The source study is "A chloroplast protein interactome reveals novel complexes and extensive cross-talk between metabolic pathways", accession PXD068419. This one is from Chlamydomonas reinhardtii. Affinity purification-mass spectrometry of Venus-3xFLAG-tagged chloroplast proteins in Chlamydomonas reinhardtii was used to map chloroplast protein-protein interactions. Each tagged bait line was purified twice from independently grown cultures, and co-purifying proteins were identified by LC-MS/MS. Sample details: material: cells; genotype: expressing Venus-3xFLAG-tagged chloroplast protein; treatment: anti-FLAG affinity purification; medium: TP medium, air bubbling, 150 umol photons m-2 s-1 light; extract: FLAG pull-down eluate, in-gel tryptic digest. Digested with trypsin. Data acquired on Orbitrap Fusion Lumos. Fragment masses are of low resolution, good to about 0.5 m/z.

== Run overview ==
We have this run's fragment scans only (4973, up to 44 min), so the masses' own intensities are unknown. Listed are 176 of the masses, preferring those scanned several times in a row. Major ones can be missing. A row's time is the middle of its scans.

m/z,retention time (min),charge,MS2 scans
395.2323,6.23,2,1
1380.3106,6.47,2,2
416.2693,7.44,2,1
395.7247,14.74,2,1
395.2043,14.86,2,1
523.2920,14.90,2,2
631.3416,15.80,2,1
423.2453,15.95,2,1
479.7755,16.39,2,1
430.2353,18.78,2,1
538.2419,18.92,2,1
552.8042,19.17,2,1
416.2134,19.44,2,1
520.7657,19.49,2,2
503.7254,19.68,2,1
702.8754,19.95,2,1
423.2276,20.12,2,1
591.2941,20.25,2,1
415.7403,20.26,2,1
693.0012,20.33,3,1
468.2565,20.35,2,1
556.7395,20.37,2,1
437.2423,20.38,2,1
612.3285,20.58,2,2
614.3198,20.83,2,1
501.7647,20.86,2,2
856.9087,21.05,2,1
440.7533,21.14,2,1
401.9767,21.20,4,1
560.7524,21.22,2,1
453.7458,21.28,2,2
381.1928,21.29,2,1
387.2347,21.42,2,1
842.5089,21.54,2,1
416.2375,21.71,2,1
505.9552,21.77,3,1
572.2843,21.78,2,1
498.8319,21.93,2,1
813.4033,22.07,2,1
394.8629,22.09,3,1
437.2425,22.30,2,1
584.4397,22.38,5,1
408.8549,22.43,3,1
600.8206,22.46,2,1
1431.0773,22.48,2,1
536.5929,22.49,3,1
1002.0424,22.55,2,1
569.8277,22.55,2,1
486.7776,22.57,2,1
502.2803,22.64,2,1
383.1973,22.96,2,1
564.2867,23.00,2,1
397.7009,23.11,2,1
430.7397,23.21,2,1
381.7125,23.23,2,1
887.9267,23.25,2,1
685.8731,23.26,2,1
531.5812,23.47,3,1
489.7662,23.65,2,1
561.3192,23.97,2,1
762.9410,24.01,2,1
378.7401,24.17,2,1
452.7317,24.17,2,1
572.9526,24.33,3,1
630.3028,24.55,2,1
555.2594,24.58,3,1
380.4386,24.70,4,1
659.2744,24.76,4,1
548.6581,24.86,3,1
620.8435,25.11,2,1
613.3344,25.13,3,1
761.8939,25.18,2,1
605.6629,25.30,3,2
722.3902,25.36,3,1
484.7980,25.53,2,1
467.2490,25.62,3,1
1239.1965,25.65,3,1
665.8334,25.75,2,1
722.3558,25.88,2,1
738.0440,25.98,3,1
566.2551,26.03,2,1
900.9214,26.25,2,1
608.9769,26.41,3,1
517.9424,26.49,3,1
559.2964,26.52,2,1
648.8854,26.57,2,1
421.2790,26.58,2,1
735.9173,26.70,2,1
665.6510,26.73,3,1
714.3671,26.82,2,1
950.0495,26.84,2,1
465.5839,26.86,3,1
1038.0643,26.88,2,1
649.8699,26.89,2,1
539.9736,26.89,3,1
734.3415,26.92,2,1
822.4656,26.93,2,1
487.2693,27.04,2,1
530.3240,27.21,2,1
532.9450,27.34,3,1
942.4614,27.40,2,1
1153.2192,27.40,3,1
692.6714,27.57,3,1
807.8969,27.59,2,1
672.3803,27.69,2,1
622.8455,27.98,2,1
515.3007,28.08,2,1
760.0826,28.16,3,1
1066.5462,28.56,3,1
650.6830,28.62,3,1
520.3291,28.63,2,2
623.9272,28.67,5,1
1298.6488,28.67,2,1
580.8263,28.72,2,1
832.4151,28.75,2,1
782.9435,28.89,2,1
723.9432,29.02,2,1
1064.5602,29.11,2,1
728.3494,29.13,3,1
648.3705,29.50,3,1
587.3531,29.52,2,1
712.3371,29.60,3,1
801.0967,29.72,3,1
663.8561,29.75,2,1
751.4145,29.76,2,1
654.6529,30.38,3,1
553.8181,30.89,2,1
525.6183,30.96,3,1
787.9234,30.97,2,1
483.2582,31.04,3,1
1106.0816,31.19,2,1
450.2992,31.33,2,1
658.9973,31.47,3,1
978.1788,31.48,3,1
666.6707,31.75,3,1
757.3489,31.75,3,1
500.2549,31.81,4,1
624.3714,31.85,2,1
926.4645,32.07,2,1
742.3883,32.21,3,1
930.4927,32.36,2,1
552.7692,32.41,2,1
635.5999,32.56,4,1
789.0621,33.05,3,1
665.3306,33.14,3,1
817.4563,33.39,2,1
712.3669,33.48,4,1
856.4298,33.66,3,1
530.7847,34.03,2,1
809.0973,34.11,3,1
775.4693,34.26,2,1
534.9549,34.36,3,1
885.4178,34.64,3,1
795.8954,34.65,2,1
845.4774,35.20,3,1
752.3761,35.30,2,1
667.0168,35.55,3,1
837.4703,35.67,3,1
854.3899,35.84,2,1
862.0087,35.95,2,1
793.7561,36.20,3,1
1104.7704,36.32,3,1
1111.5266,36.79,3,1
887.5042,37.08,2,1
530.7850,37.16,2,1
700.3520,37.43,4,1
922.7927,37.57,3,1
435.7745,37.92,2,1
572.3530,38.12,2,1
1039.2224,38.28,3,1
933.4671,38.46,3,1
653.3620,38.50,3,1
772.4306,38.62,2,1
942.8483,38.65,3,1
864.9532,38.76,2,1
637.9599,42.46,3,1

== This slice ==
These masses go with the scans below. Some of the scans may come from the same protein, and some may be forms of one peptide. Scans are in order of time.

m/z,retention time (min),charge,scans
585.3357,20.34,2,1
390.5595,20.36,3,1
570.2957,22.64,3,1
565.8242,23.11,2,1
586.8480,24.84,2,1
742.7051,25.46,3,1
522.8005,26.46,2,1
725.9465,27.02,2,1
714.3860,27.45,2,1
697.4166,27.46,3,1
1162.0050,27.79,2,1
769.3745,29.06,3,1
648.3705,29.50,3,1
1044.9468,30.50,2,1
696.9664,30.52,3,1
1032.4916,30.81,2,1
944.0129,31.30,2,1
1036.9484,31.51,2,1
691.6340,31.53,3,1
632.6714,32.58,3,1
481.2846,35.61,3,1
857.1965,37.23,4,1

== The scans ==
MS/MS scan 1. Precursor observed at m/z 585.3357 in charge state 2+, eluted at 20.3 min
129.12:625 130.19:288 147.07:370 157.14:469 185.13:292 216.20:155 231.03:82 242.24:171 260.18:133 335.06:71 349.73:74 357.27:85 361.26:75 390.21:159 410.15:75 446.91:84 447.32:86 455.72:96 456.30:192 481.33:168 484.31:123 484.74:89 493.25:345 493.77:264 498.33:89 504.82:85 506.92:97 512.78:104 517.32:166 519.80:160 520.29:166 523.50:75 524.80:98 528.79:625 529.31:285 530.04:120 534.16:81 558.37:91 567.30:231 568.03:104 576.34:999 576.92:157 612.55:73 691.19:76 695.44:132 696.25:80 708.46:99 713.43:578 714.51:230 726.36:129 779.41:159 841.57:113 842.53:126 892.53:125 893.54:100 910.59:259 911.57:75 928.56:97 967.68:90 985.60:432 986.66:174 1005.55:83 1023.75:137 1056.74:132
Top candidate: LAGSKHSQTLK
Est. probability: 0.99
Other candidates: none found
Source protein: Uncharacterized protein (CHLRE_09g406600v5, A8J7S1)
Peak annotations:
129.12,y1-H2O
147.07,y1
157.14,a2
185.13,b2
242.24,b3 or y2-H2O
260.18,y2
357.27,y6++
361.26,y3
493.25,y9++
528.79,y10++
558.37,y5-H2O
695.44,y6-H2O
713.43,y6
714.51,y6 iso1
841.57,y7
892.53,b9-H2O
910.59,b9 or y8-H2O
928.56,y8
985.60,y9
986.66,y9 iso1
1005.55,b10-H2O
1056.74,y10

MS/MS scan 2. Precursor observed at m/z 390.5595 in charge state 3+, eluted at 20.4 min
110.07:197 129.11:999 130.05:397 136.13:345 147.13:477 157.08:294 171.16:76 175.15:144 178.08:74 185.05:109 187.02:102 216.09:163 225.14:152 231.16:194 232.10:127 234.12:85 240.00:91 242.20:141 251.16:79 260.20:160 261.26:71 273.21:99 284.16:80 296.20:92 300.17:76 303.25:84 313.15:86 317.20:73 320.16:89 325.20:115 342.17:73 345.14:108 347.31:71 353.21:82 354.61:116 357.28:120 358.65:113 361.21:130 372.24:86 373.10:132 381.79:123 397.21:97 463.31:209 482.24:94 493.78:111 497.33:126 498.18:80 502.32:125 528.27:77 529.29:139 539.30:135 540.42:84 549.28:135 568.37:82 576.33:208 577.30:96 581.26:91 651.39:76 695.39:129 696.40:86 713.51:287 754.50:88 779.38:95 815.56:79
Same neutral mass as scan 1, at another charge and at about the same time. The peaks in common include scan 1's b2, y1, y2, y3 and y6++.
Top candidate: LAGSKHSQTLK
Est. probability: 0.99
Other candidates: none found
Source protein: Uncharacterized protein (CHLRE_09g406600v5, A8J7S1)
Peak annotations:
110.07,imm. H
129.11,y1-H2O
147.13,y1
185.05,b2
242.20,b3
260.20,y2
357.28,y6++
361.21,y3
529.29,y10++
576.33,y5
577.30,y5 iso1

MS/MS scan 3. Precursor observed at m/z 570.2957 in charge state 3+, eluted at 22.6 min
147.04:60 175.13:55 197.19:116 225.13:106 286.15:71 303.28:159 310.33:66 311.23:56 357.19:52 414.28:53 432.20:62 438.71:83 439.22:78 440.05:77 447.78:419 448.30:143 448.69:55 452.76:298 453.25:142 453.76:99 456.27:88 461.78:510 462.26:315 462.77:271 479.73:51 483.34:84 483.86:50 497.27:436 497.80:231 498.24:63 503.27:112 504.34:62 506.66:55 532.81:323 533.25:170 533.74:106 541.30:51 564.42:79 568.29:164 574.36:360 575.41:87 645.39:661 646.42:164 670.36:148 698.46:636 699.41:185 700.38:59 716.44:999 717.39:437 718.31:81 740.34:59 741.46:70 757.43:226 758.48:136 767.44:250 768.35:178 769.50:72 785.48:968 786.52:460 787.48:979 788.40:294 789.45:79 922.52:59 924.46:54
Top candidate: RAEVLESHAAAAAEAGR
Est. probability: 0.99
Other candidates: none found
Source protein: Uncharacterized protein (CHLRE_09g410300v5, A0A2K3DFK4)
Peak annotations:
175.13,y1
286.15,y3-NH3
303.28,y3
357.19,b3
414.28,y4-H2O
432.20,y4
439.22,b4-NH3
452.76,b8-H2O++
456.27,b4
461.78,b8++
497.27,b9++
503.27,y5
532.81,b10++
568.29,b11++
574.36,y6
575.41,y6 iso1
645.39,y7
646.42,y7 iso1
698.46,b6
699.41,b6 iso1
716.44,y8
717.39,y8 iso1
741.46,y15++
767.44,b7-H2O
785.48,b7
786.52,b7 iso1
787.48,y9
788.40,y9 iso1
922.52,b8
924.46,y10

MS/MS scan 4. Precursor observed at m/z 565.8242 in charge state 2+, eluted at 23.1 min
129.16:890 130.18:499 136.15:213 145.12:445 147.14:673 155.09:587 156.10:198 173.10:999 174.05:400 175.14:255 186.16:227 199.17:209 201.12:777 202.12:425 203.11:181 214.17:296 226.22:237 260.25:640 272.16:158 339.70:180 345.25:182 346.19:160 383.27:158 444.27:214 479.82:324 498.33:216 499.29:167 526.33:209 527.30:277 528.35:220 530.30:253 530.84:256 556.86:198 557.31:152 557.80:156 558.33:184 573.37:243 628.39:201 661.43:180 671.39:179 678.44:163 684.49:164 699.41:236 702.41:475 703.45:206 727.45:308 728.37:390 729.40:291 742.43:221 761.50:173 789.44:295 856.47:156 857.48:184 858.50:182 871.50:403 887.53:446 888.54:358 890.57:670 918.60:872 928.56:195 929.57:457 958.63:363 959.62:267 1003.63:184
Top candidate: ATAGKELAEIK
Est. probability: 0.99
Other candidates: none found
Source protein: 60S ribosomal protein L13 (CHLRE_14g630100v5, A8IUV7)
Peak annotations:
129.16,y1-H2O
145.12,a2
147.14,y1
155.09,b2-H2O
173.10,b2
226.22,b3-H2O
260.25,y2
444.27,y8++
479.82,y9++
530.30,y10++ or a6
556.86,precursor-H2O++
558.33,b6
573.37,y5
671.39,b7
702.41,y6
703.45,y6 iso1
742.43,b8
871.50,b9
887.53,y8
958.63,y9
959.62,y9 iso1

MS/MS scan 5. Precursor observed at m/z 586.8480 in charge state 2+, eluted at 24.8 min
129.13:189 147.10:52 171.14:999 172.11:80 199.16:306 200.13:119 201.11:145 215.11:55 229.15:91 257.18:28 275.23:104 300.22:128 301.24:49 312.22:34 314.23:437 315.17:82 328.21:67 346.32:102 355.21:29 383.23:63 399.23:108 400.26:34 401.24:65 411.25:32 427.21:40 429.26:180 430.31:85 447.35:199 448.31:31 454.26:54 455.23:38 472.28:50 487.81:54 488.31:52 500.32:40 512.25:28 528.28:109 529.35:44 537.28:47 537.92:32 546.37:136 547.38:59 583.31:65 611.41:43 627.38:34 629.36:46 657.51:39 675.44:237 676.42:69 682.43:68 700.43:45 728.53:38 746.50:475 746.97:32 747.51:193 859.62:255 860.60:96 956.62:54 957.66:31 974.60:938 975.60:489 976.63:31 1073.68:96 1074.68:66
Top candidate: VVDLAEVTAKK
Est. probability: 0.99
Other candidates: none found
Source protein: Glyceraldehyde-3-phosphate dehydrogenase A, chloroplastic (GAPA, P50362)
Peak annotations:
129.13,y1-H2O
147.10,y1
171.14,a2
199.16,b2
257.18,y2-H2O
275.23,y2
314.23,b3
328.21,y3-H2O
346.32,y3
399.23,a4
427.21,b4
429.26,y4-H2O
447.35,y4
448.31,y4 iso1
487.81,y9++
546.37,y5
547.38,y5 iso1
627.38,b6
657.51,y6-H2O
675.44,y6
676.42,y6 iso1
728.53,y7-H2O
746.50,y7
859.62,y8
860.60,y8 iso1
956.62,y9-H2O
974.60,y9
975.60,y9 iso1
1073.68,y10
1074.68,y10 iso1

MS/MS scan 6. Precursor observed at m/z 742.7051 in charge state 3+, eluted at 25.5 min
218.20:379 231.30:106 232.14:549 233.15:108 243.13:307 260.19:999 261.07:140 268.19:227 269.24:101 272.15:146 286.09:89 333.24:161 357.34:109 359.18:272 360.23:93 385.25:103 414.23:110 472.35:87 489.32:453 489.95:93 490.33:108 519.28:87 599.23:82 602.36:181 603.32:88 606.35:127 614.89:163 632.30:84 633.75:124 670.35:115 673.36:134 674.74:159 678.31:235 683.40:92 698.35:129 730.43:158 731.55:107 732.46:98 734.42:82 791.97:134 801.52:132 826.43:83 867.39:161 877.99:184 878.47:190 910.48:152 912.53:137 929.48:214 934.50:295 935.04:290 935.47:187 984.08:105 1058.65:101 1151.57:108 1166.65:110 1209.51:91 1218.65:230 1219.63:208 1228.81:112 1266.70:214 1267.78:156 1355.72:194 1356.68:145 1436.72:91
Top candidate: VC[+57.0215]VLGDVKHC[+57.0215]EQAGAIGVDAK
Est. probability: 0.99
Other candidates: none found
Source protein: Ribosomal protein (CHLRE_02g101350v5, A8I4T2)
Peak annotations:
218.20,y2
232.14,a2
260.19,b2
333.24,y3
359.18,b3
360.23,b3 iso1
414.23,y4-H2O
472.35,b4
489.32,y5
602.36,y6
603.32,y6 iso1
673.36,y7
678.31,y13++
730.43,y8
791.97,y15++
801.52,y9
877.99,y17++
912.53,y10-NH3
929.48,y10
934.50,y18++
984.08,y19++
1058.65,y11
1218.65,y12
1219.63,y12 iso1
1355.72,y13
1356.68,y13 iso1

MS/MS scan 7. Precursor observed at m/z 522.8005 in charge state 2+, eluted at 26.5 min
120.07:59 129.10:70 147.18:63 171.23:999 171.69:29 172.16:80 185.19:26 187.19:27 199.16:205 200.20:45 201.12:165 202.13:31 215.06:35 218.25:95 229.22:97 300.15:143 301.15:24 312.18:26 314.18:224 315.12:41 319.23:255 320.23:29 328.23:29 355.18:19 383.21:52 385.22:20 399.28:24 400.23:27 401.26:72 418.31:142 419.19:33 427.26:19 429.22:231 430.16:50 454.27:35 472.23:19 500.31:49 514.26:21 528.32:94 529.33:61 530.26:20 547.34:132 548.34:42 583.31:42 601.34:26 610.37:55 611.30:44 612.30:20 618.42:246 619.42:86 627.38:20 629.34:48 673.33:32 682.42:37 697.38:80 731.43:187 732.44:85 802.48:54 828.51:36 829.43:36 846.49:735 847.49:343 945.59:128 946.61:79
Relative to scan 5, this peptide measures about 128.09 Da lighter. Recurring here: that scan's b2, b3, b4, b6 and y1. Shifted by that mass: scan 5's y3 to 218.25 (y2 here), y4 to 319.23 (y3 here), y5 to 418.31 (y4 here), y6 to 547.34 (y5 here), y7 to 618.42 (y6 here).
Top candidate: VVDLAEVTAK
Est. probability: 0.99
Other candidates: none found
Source protein: Glyceraldehyde-3-phosphate dehydrogenase A, chloroplastic (GAPA, P50362)
Peak annotations:
129.10,y1-H2O
147.18,y1
171.23,a2
199.16,b2
201.12,y2-NH3
218.25,y2
314.18,b3
319.23,y3
399.28,a4
400.23,y4-H2O
401.26,y4-NH3
418.31,y4
419.19,y4 iso1
427.26,b4
547.34,y5
548.34,y5 iso1
601.34,y6-NH3
618.42,y6
619.42,y6 iso1
627.38,b6
731.43,y7
732.44,y7 iso1
828.51,y8-H2O
829.43,y8-NH3
846.49,y8
847.49,y8 iso1
945.59,y9
946.61,y9 iso1

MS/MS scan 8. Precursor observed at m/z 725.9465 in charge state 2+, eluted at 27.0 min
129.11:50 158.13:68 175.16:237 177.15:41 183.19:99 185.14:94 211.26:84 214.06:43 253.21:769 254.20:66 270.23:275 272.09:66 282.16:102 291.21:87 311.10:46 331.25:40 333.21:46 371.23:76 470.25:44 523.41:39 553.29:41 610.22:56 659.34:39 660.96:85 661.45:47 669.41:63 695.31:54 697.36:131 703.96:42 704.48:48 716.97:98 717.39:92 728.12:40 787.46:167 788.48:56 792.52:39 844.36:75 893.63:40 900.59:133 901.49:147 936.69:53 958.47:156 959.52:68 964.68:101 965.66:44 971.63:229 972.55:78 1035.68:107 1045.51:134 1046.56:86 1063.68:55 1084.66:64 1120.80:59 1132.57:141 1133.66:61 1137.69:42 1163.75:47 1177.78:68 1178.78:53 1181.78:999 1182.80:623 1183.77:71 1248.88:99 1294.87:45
Top candidate: IRPIALGATAVGGVR
Est. probability: 0.99
Other candidates: none found
Source protein: Uncharacterized protein (CHLRE_17g708750v5, A0A2K3CPG2)
Peak annotations:
158.13,y1-NH3
175.16,y1
253.21,b2-NH3
270.23,b2
331.25,y3
371.23,y4-NH3
470.25,y5-NH3
523.41,a5
669.41,y14++
704.48,b7-NH3
716.97,precursor-H2O++
787.46,y9
788.48,y9 iso1
792.52,b8
893.63,b9
900.59,y10
936.69,a10
964.68,b10
965.66,b10 iso1
971.63,y11
972.55,y11 iso1
1063.68,b11
1084.66,y12
1120.80,b12
1163.75,y13-H2O
1177.78,b13
1178.78,b13 iso1
1181.78,y13
1182.80,y13 iso1
1248.88,a14

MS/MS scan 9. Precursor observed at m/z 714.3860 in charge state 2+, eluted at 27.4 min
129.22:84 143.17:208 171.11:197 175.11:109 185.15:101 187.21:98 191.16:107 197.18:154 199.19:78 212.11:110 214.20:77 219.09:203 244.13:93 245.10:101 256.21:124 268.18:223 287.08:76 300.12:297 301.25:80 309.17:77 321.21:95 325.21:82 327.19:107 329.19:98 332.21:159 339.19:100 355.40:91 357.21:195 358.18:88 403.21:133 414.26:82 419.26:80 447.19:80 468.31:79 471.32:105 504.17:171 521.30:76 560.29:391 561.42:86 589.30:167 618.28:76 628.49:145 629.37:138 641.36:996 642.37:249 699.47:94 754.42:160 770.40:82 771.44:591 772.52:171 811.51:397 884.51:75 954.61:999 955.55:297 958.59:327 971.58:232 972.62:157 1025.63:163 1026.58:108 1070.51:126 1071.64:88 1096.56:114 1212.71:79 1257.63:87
Top candidate: AFLAAPSAAPGAEVR
Est. probability: 0.99
Other candidates: none found
Source protein: Uncharacterized protein (CHLRE_09g410300v5, A0A2K3DFK4)
Peak annotations:
175.11,y1
191.16,a2
219.09,b2
256.21,y2-H2O
332.21,b3
403.21,y3 or b4
628.49,y6
699.47,y7
770.40,y8
954.61,y10
955.55,y10 iso1
1025.63,y11 or b12
1096.56,y12

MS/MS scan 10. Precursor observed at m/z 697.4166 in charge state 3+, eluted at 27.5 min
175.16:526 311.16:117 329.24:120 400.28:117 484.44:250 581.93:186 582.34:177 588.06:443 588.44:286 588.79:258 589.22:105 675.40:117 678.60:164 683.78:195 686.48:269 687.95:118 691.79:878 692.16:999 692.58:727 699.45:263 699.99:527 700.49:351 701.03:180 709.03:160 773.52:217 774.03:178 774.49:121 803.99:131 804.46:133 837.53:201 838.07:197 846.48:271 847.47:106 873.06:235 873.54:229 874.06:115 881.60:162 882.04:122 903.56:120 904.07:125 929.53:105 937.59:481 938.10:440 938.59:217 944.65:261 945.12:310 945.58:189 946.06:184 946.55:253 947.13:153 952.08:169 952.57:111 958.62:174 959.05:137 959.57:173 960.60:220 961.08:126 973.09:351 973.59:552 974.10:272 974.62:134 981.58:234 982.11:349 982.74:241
Top candidate: KAEAQFPRPAAGLLRPIVR
Est. probability: 0.90
Other candidates: none found
Source protein: 60S ribosomal protein L13 (CHLRE_14g630100v5, A8IUV7)
Peak annotations:
175.16,y1
311.16,b3-H2O
329.24,b3
400.28,b4
484.44,y4 or b14+++
581.93,y11++
588.06,y16+++
675.40,b6
691.79,precursor-H2O+++
803.99,b15++
881.60,y16++
958.62,b18++
981.58,y18++

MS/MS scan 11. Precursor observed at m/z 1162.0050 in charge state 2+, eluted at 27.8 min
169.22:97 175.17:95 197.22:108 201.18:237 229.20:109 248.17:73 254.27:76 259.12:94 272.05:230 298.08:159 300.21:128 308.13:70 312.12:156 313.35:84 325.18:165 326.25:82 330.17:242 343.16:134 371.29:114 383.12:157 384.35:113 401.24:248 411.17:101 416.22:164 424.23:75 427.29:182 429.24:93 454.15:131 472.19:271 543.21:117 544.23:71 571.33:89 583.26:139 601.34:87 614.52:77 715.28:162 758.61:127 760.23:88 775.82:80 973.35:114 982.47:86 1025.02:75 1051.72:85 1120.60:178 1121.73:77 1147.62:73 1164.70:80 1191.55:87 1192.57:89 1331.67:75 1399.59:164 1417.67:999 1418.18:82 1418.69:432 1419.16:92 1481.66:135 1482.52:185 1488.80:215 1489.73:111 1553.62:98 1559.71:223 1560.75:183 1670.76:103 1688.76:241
Top candidate: AAEEAVEAAPEAFEESM[+15.9949]ESGPR
Est. probability: 0.90
Other candidates: none found
Source protein: Uncharacterized protein (CHLRE_02g084000v5, A8I8A6)
Peak annotations:
175.17,y1
272.05,b3 or y2
312.12,y3-NH3
383.12,b4-H2O
401.24,b4
416.22,y4
454.15,b5-H2O
472.19,b5
543.21,a6
571.33,b6
1481.66,y13

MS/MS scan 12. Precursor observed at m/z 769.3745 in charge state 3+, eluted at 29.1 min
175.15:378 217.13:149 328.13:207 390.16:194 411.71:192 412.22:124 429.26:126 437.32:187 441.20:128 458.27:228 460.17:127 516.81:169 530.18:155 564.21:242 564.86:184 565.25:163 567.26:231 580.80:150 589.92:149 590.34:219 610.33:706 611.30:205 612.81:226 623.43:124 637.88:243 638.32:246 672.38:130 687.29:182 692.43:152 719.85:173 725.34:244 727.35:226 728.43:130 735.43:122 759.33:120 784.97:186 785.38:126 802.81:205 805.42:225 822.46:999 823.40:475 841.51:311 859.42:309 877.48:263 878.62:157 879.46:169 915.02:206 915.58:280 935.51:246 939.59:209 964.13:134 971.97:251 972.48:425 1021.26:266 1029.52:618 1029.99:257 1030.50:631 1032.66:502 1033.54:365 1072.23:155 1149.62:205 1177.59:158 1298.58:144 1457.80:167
Top candidate: GGKWC[+57.0215]GLRDFPPLPDGYGASR
Est. probability: 0.99
Other candidates: none found
Source protein: Uncharacterized protein (CHLRE_09g406600v5, A8J7S1)
Peak annotations:
175.15,y1
390.16,y4
411.71,y8++
429.26,b4
458.27,b8++ or b12+++
516.81,y10++ or y14+++
610.33,y6
611.30,y6 iso1
637.88,b11++
725.34,y7
759.33,b7
805.42,y8-NH3
822.46,y8
823.40,y8 iso1
859.42,y16++
877.48,b16++
915.58,b8
935.51,y9
939.59,y17++
1030.50,b9
1032.66,y18++
1177.59,b10

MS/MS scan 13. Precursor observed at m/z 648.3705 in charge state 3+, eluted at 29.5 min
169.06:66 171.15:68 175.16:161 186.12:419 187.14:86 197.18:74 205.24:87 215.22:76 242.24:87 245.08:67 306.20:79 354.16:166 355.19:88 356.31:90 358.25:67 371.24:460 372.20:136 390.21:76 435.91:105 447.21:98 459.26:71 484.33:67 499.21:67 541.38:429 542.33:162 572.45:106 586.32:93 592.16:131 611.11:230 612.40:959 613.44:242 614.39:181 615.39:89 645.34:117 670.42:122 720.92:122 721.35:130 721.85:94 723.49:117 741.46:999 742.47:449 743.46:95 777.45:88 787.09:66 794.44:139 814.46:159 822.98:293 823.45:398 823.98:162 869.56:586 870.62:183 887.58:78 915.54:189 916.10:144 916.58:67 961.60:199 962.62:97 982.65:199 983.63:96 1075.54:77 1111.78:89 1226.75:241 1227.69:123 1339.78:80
Top candidate: IGKGFTLDELKEAGIPVR
Est. probability: 0.99
Other candidates: none found
Source protein: 60S ribosomal protein L13 (CHLRE_14g630100v5, A8IUV7)
Peak annotations:
171.15,b2
175.16,y1
186.12,y3++
354.16,y3-NH3
356.31,b4
371.24,y3
372.20,y3 iso1
484.33,y4
541.38,y5
542.33,y5 iso1
586.32,b6-H2O
612.40,y6
613.44,y6 iso1
670.42,y12++
720.92,y13++
723.49,y7-H2O
741.46,y7
742.47,y7 iso1
787.09,b15++
794.44,y14++
823.45,y15++
869.56,y8
870.62,y8 iso1
915.54,y17++
961.60,b9
962.62,b9 iso1
982.65,y9
983.63,y9 iso1
1111.78,y10
1226.75,y11
1227.69,y11 iso1
1339.78,y12

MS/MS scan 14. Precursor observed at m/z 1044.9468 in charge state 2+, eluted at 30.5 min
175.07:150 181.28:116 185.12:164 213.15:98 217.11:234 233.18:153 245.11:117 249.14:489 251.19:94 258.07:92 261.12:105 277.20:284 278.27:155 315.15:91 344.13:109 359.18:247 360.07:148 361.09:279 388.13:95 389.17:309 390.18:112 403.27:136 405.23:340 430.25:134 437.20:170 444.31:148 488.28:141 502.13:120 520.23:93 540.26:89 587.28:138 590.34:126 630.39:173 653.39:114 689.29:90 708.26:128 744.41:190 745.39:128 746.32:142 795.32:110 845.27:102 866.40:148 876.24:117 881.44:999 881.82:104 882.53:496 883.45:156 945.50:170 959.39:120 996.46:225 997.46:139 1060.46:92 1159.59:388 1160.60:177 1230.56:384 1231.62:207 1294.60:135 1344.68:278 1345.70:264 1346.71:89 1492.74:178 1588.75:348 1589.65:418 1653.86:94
Top candidate: LYC[+57.0215]PFNAYDHNWM[+15.9949]WR
Est. probability: 0.90
Other candidates: none found
Source protein: Uncharacterized protein (CHLRE_09g406600v5, A8J7S1)
Peak annotations:
175.07,y1
249.14,a2
277.20,b2
344.13,y2-NH3
361.09,y2
437.20,b3
653.39,a5
795.32,b6
866.40,b7
945.50,y6
1060.46,y7
1294.60,y9

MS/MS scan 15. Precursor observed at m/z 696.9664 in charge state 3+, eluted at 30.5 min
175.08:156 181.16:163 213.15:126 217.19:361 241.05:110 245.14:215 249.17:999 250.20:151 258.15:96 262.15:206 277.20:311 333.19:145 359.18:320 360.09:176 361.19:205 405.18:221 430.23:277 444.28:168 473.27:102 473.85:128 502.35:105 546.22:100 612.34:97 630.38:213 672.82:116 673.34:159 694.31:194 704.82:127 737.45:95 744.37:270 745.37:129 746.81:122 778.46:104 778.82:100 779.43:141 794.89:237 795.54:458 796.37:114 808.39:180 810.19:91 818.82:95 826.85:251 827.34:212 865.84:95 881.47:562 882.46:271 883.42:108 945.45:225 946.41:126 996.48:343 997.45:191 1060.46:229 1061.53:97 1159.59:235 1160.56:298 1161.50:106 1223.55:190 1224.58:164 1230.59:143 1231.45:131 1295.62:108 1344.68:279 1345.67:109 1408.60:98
Same neutral mass as scan 14, in a different charge state and at about the same time. The peaks in common include that scan's b2, b6, y1, y2, y6 and y7.
Top candidate: LYC[+57.0215]PFNAYDHNWM[+15.9949]WR
Est. probability: 0.98
Other candidates: none found
Source protein: Uncharacterized protein (CHLRE_09g406600v5, A8J7S1)
Peak annotations:
175.08,y1
181.16,y2++
249.17,a2
277.20,b2
361.19,y2
473.27,y6++
612.34,y8++
694.31,y4
704.82,y10++
778.46,y11++
795.54,b6
796.37,b6 iso1
808.39,y5
826.85,y12++
945.45,y6
946.41,y6 iso1
1060.46,y7
1061.53,y7 iso1
1223.55,y8
1224.58,y8 iso1
1408.60,y10

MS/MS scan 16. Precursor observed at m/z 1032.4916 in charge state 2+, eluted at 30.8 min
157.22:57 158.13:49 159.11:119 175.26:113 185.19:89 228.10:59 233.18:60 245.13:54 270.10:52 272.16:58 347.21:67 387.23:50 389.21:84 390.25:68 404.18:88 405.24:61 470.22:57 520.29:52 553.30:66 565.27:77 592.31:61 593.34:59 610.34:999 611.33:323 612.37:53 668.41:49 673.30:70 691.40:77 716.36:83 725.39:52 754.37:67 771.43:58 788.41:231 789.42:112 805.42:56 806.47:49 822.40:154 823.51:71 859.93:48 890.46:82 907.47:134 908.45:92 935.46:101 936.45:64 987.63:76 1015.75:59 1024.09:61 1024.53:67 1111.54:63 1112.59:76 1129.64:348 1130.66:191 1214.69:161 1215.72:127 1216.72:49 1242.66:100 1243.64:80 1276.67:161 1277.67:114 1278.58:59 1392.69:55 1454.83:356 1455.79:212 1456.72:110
Relative to scan 12, the neutral mass is about 242.13 Da lighter. Recurring here: that scan's y1, y4, y6, y7 and y8. Shifted by that mass: that scan's b8 to 673.30 (b5 here), b9 to 788.41 (b6 here).
Top candidate: WC[+57.0215]GLRDFPPLPDGYGASR
Est. probability: 0.99
Other candidates: none found
Source protein: Uncharacterized protein (CHLRE_09g406600v5, A8J7S1)
Peak annotations:
157.22,y1-H2O
175.26,y1
245.13,y2-NH3
347.21,b2
390.25,y4
404.18,b3
553.30,y5
592.31,y6-H2O
610.34,y6
611.33,y6 iso1
673.30,b5
725.39,y7
771.43,b6-NH3
788.41,b6
789.42,b6 iso1
805.42,y8-NH3
822.40,y8
823.51,y8 iso1
907.47,a7
935.46,b7 or y9
1129.64,y11
1130.66,y11 iso1
1214.69,a10
1242.66,b10
1243.64,b10 iso1
1276.67,y12
1277.67,y12 iso1
1454.83,b12
1455.79,b12 iso1

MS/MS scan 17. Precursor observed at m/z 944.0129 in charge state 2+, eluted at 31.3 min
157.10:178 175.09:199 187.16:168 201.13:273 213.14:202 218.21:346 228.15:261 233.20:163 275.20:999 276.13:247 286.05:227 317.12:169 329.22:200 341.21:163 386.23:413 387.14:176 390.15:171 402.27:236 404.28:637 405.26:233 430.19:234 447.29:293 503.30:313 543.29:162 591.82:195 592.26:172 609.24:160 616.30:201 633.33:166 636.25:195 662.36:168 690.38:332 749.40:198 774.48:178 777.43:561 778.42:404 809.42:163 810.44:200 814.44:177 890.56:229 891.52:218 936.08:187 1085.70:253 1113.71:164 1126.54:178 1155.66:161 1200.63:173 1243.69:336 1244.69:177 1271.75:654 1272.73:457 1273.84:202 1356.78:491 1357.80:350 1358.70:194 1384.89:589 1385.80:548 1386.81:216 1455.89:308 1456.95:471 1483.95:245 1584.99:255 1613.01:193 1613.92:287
Top candidate: ISNDVLRESVSALVEGAK
Est. probability: 0.99
Other candidates: none found
Source protein: Ribosomal protein (CHLRE_02g101350v5, A8I4T2)
Peak annotations:
201.13,b2
218.21,y2
275.20,y3
386.23,y4-H2O
402.27,a4
404.28,y4
405.26,y4 iso1
430.19,b4
503.30,y5
616.30,y6
774.48,y8
1113.71,b10
1200.63,b11
1271.75,b12
1272.73,b12 iso1
1384.89,b13
1385.80,b13 iso1
1483.95,b14
1613.01,b15

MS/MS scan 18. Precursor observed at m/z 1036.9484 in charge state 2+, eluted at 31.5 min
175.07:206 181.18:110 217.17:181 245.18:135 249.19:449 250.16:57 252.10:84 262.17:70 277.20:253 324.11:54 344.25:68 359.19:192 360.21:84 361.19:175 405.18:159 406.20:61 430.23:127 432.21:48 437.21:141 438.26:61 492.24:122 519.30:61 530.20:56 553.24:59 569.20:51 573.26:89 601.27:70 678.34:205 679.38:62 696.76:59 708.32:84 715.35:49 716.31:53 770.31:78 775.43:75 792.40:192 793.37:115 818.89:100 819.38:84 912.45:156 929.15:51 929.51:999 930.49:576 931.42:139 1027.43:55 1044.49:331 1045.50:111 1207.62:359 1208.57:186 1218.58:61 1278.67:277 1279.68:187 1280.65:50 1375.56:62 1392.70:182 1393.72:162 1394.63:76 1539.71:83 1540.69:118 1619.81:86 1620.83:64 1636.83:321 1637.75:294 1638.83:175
Compared with scan 15, this peptide measures about 16.00 Da lighter. Shared peaks include that scan's b2, y1 and y2. Moved by the same mass: scan 15's y4 to 678.34, y5 to 792.40, y6 to 929.51, y7 to 1044.49, y8 to 1207.62.
Top candidate: LYC[+57.0215]PFNAYDHNWMWR
Est. probability: 0.99
Other candidates: none found
Source protein: Uncharacterized protein (CHLRE_09g406600v5, A8J7S1)
Peak annotations:
175.07,y1
249.19,a2
277.20,b2
344.25,y2-NH3
361.19,y2
437.21,b3
492.24,y3
678.34,y4
679.38,y4 iso1
696.76,y10++
770.31,y11++
775.43,y5-NH3
792.40,y5
793.37,y5 iso1
818.89,y12++
912.45,y6-NH3
929.51,y6
930.49,y6 iso1
1027.43,y7-NH3
1044.49,y7
1045.50,y7 iso1
1207.62,y8
1208.57,y8 iso1
1278.67,y9
1279.68,y9 iso1
1375.56,y10-NH3
1392.70,y10
1393.72,y10 iso1
1539.71,y11
1619.81,y12-NH3
1620.83,y12-NH3 iso1
1636.83,y12
1637.75,y12 iso1

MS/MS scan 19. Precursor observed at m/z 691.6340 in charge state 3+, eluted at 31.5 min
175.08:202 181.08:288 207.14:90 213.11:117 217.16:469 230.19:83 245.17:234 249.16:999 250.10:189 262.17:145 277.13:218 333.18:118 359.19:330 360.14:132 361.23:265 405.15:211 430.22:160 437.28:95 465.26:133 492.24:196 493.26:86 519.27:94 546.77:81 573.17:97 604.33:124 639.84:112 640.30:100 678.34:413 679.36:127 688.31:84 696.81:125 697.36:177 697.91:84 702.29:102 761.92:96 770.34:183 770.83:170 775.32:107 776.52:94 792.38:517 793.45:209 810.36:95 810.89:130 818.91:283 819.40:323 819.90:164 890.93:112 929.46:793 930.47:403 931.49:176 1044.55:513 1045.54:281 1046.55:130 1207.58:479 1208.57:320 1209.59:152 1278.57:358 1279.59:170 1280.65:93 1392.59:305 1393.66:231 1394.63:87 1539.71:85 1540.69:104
The same neutral mass as scan 18, at another charge and at about the same time. Shared peaks include scan 18's y7, y8, y9, y10, y10++, y11, y11++ and y12++.
Top candidate: LYC[+57.0215]PFNAYDHNWMWR
Est. probability: 0.99
Other candidates: none found
Source protein: Uncharacterized protein (CHLRE_09g406600v5, A8J7S1)
Peak annotations:
175.08,y1
181.08,y2++
249.16,a2
277.13,b2
361.23,y2
437.28,b3
465.26,y6++ or y10+++
492.24,y3
493.26,y3 iso1
573.17,b9++
604.33,y8++
639.84,y9++
678.34,y4
679.36,y4 iso1
696.81,y10++
770.34,y11++
775.32,y5-NH3
792.38,y5
793.45,y5 iso1
818.91,y12++
929.46,y6
930.47,y6 iso1
1044.55,y7
1045.54,y7 iso1
1207.58,y8
1208.57,y8 iso1
1278.57,y9
1279.59,y9 iso1
1392.59,y10
1393.66,y10 iso1
1539.71,y11

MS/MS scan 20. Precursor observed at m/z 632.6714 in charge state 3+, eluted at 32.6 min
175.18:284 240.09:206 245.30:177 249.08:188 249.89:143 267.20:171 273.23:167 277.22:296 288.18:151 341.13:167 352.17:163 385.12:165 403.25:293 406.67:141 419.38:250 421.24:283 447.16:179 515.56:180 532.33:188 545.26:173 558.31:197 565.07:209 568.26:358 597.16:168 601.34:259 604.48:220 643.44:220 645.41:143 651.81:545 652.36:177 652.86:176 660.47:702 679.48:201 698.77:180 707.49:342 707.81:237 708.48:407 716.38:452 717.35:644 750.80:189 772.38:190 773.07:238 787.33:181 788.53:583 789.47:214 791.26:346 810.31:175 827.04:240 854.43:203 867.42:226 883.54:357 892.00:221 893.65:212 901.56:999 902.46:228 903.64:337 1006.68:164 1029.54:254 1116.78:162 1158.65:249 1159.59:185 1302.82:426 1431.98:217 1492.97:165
Top candidate: LGFFEGSEKLQQLMLR
Est. probability: 0.99
Other candidates: none found
Source protein: Chitinase (CHLRE_10g458350v5, A0A2K3DBP7)
Peak annotations:
175.18,y1
288.18,y2
419.38,y3
515.56,y8++
532.33,y4
651.81,y11++
660.47,y5
707.49,y12-H2O++
716.38,y12++
788.53,y6
789.47,y6 iso1
867.42,b8
892.00,y15++
901.56,y7
902.46,y7 iso1
1158.65,y9
1159.59,y9 iso1
1302.82,y11
1431.98,y12

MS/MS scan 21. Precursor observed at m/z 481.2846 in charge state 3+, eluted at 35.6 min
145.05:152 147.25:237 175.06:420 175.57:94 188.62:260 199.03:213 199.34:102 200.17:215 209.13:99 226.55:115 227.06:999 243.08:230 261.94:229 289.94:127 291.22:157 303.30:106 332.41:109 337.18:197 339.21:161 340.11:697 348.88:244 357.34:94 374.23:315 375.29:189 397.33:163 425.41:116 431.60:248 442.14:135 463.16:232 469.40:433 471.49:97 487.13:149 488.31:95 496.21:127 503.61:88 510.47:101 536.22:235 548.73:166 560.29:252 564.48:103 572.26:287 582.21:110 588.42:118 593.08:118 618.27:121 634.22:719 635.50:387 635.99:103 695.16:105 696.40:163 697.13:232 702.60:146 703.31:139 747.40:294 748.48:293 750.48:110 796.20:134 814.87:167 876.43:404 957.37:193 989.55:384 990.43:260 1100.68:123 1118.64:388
Top candidate: LLPELELFLAQR
Est. probability: 0.99
Other candidates: none found
Source protein: TFIIS N-terminal domain-containing protein (CHLRE_10g441000v5, A0A2K3DAI6)
Peak annotations:
175.06,y1
209.13,b2-H2O
227.06,b2
339.21,b6-H2O++
374.23,y3 or y6++
469.40,b8-H2O++
487.13,y4
560.29,y9++
634.22,y5
747.40,y6
876.43,y7
989.55,y8
990.43,y8 iso1
1118.64,y9

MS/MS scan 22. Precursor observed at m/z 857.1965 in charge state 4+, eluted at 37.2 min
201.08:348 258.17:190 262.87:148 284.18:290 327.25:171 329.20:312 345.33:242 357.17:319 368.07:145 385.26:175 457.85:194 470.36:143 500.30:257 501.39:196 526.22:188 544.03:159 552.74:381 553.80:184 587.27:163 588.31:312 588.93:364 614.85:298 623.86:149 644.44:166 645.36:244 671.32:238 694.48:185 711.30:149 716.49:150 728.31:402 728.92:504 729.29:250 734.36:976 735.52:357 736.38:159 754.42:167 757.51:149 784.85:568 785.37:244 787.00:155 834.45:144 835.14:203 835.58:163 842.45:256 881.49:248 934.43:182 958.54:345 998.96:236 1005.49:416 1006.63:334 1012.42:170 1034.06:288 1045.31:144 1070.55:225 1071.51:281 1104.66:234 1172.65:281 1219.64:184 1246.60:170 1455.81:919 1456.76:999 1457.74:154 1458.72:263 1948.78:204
Top candidate: LDTGADVVAYVAALAAGAEVLPADTLSHPHPEVR
Est. probability: 0.99
Other candidates: none found
Source protein: SAP domain-containing protein (CHLRE_15g635650v5, A0A0M5MUP5)
Peak annotations:
201.08,a2
385.26,y3-H2O
500.30,y4
588.31,b12++
644.44,y11++ or a7
728.31,y13++
734.36,y6
735.52,y6 iso1
754.42,b8-NH3
784.85,y14++
834.45,y15++
842.45,b9
934.43,y17++
958.54,y8
998.96,y19++
1005.49,b10
1006.63,b10 iso1
1034.06,y20++
1070.55,b23++
1071.51,y9
1104.66,b11
1172.65,y10
1246.60,b13
1455.81,y13
1456.76,y13 iso1

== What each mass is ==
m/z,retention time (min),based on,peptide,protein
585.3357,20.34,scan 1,LAGSKHSQTLK,Uncharacterized protein (A8J7S1)
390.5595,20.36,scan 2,LAGSKHSQTLK,Uncharacterized protein (A8J7S1)
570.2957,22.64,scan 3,RAEVLESHAAAAAEAGR,Uncharacterized protein (A0A2K3DFK4)
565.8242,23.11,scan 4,ATAGKELAEIK,60S ribosomal protein L13 (A8IUV7)
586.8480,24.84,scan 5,VVDLAEVTAKK,GAPA
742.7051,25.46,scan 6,VC[+57.0215]VLGDVKHC[+57.0215]EQAGAIGVDAK,Ribosomal protein (A8I4T2)
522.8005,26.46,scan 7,VVDLAEVTAK,GAPA
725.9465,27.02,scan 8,IRPIALGATAVGGVR,Uncharacterized protein (A0A2K3CPG2)
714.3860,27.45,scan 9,AFLAAPSAAPGAEVR,Uncharacterized protein (A0A2K3DFK4)
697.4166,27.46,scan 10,KAEAQFPRPAAGLLRPIVR,60S ribosomal protein L13 (A8IUV7)
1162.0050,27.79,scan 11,AAEEAVEAAPEAFEESM[+15.9949]ESGPR,Uncharacterized protein (A8I8A6)
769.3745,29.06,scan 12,GGKWC[+57.0215]GLRDFPPLPDGYGASR,Uncharacterized protein (A8J7S1)
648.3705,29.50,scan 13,IGKGFTLDELKEAGIPVR,60S ribosomal protein L13 (A8IUV7)
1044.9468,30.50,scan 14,LYC[+57.0215]PFNAYDHNWM[+15.9949]WR,Uncharacterized protein (A8J7S1)
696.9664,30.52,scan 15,LYC[+57.0215]PFNAYDHNWM[+15.9949]WR,Uncharacterized protein (A8J7S1)
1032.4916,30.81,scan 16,WC[+57.0215]GLRDFPPLPDGYGASR,Uncharacterized protein (A8J7S1)
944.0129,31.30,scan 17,ISNDVLRESVSALVEGAK,Ribosomal protein (A8I4T2)
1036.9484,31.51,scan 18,LYC[+57.0215]PFNAYDHNWMWR,Uncharacterized protein (A8J7S1)
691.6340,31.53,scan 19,LYC[+57.0215]PFNAYDHNWMWR,Uncharacterized protein (A8J7S1)
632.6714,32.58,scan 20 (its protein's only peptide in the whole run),LGFFEGSEKLQQLMLR,Chitinase (A0A2K3DBP7) (rests on one peptide)
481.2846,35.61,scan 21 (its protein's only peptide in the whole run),LLPELELFLAQR,TFIIS N-terminal domain-containing protein (A0A2K3DAI6) (rests on one peptide)
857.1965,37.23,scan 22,LDTGADVVAYVAALAAGAEVLPADTLSHPHPEVR,SAP domain-containing protein (A0A0M5MUP5)

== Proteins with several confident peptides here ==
- Scans 1, 2, 12, 14, 15, 16, 18 and 19: 4 peptides of Uncharacterized protein (CHLRE_09g406600v5, A8J7S1). These scans cover residues 51-86 and 162-172 of its 354 residues.
- Scans 3 and 9: 2 peptides of Uncharacterized protein (CHLRE_09g410300v5, A0A2K3DFK4). These scans cover residues 1046-1060 and 1752-1768 of its 2132 residues.
- Scans 4, 10 and 13: 3 peptides of 60S ribosomal protein L13 (CHLRE_14g630100v5, A8IUV7). These scans cover residues 41-59, 71-88 and 175-185 of its 218 residues.
- Scans 5 and 7: 2 peptides of Glyceraldehyde-3-phosphate dehydrogenase A, chloroplastic (GAPA, P50362). These scans cover residues 361-371 of its 374 residues.
- Scans 6 and 17: 2 peptides of Ribosomal protein (CHLRE_02g101350v5, A8I4T2). These scans cover residues 4-21 and 64-84 of its 214 residues.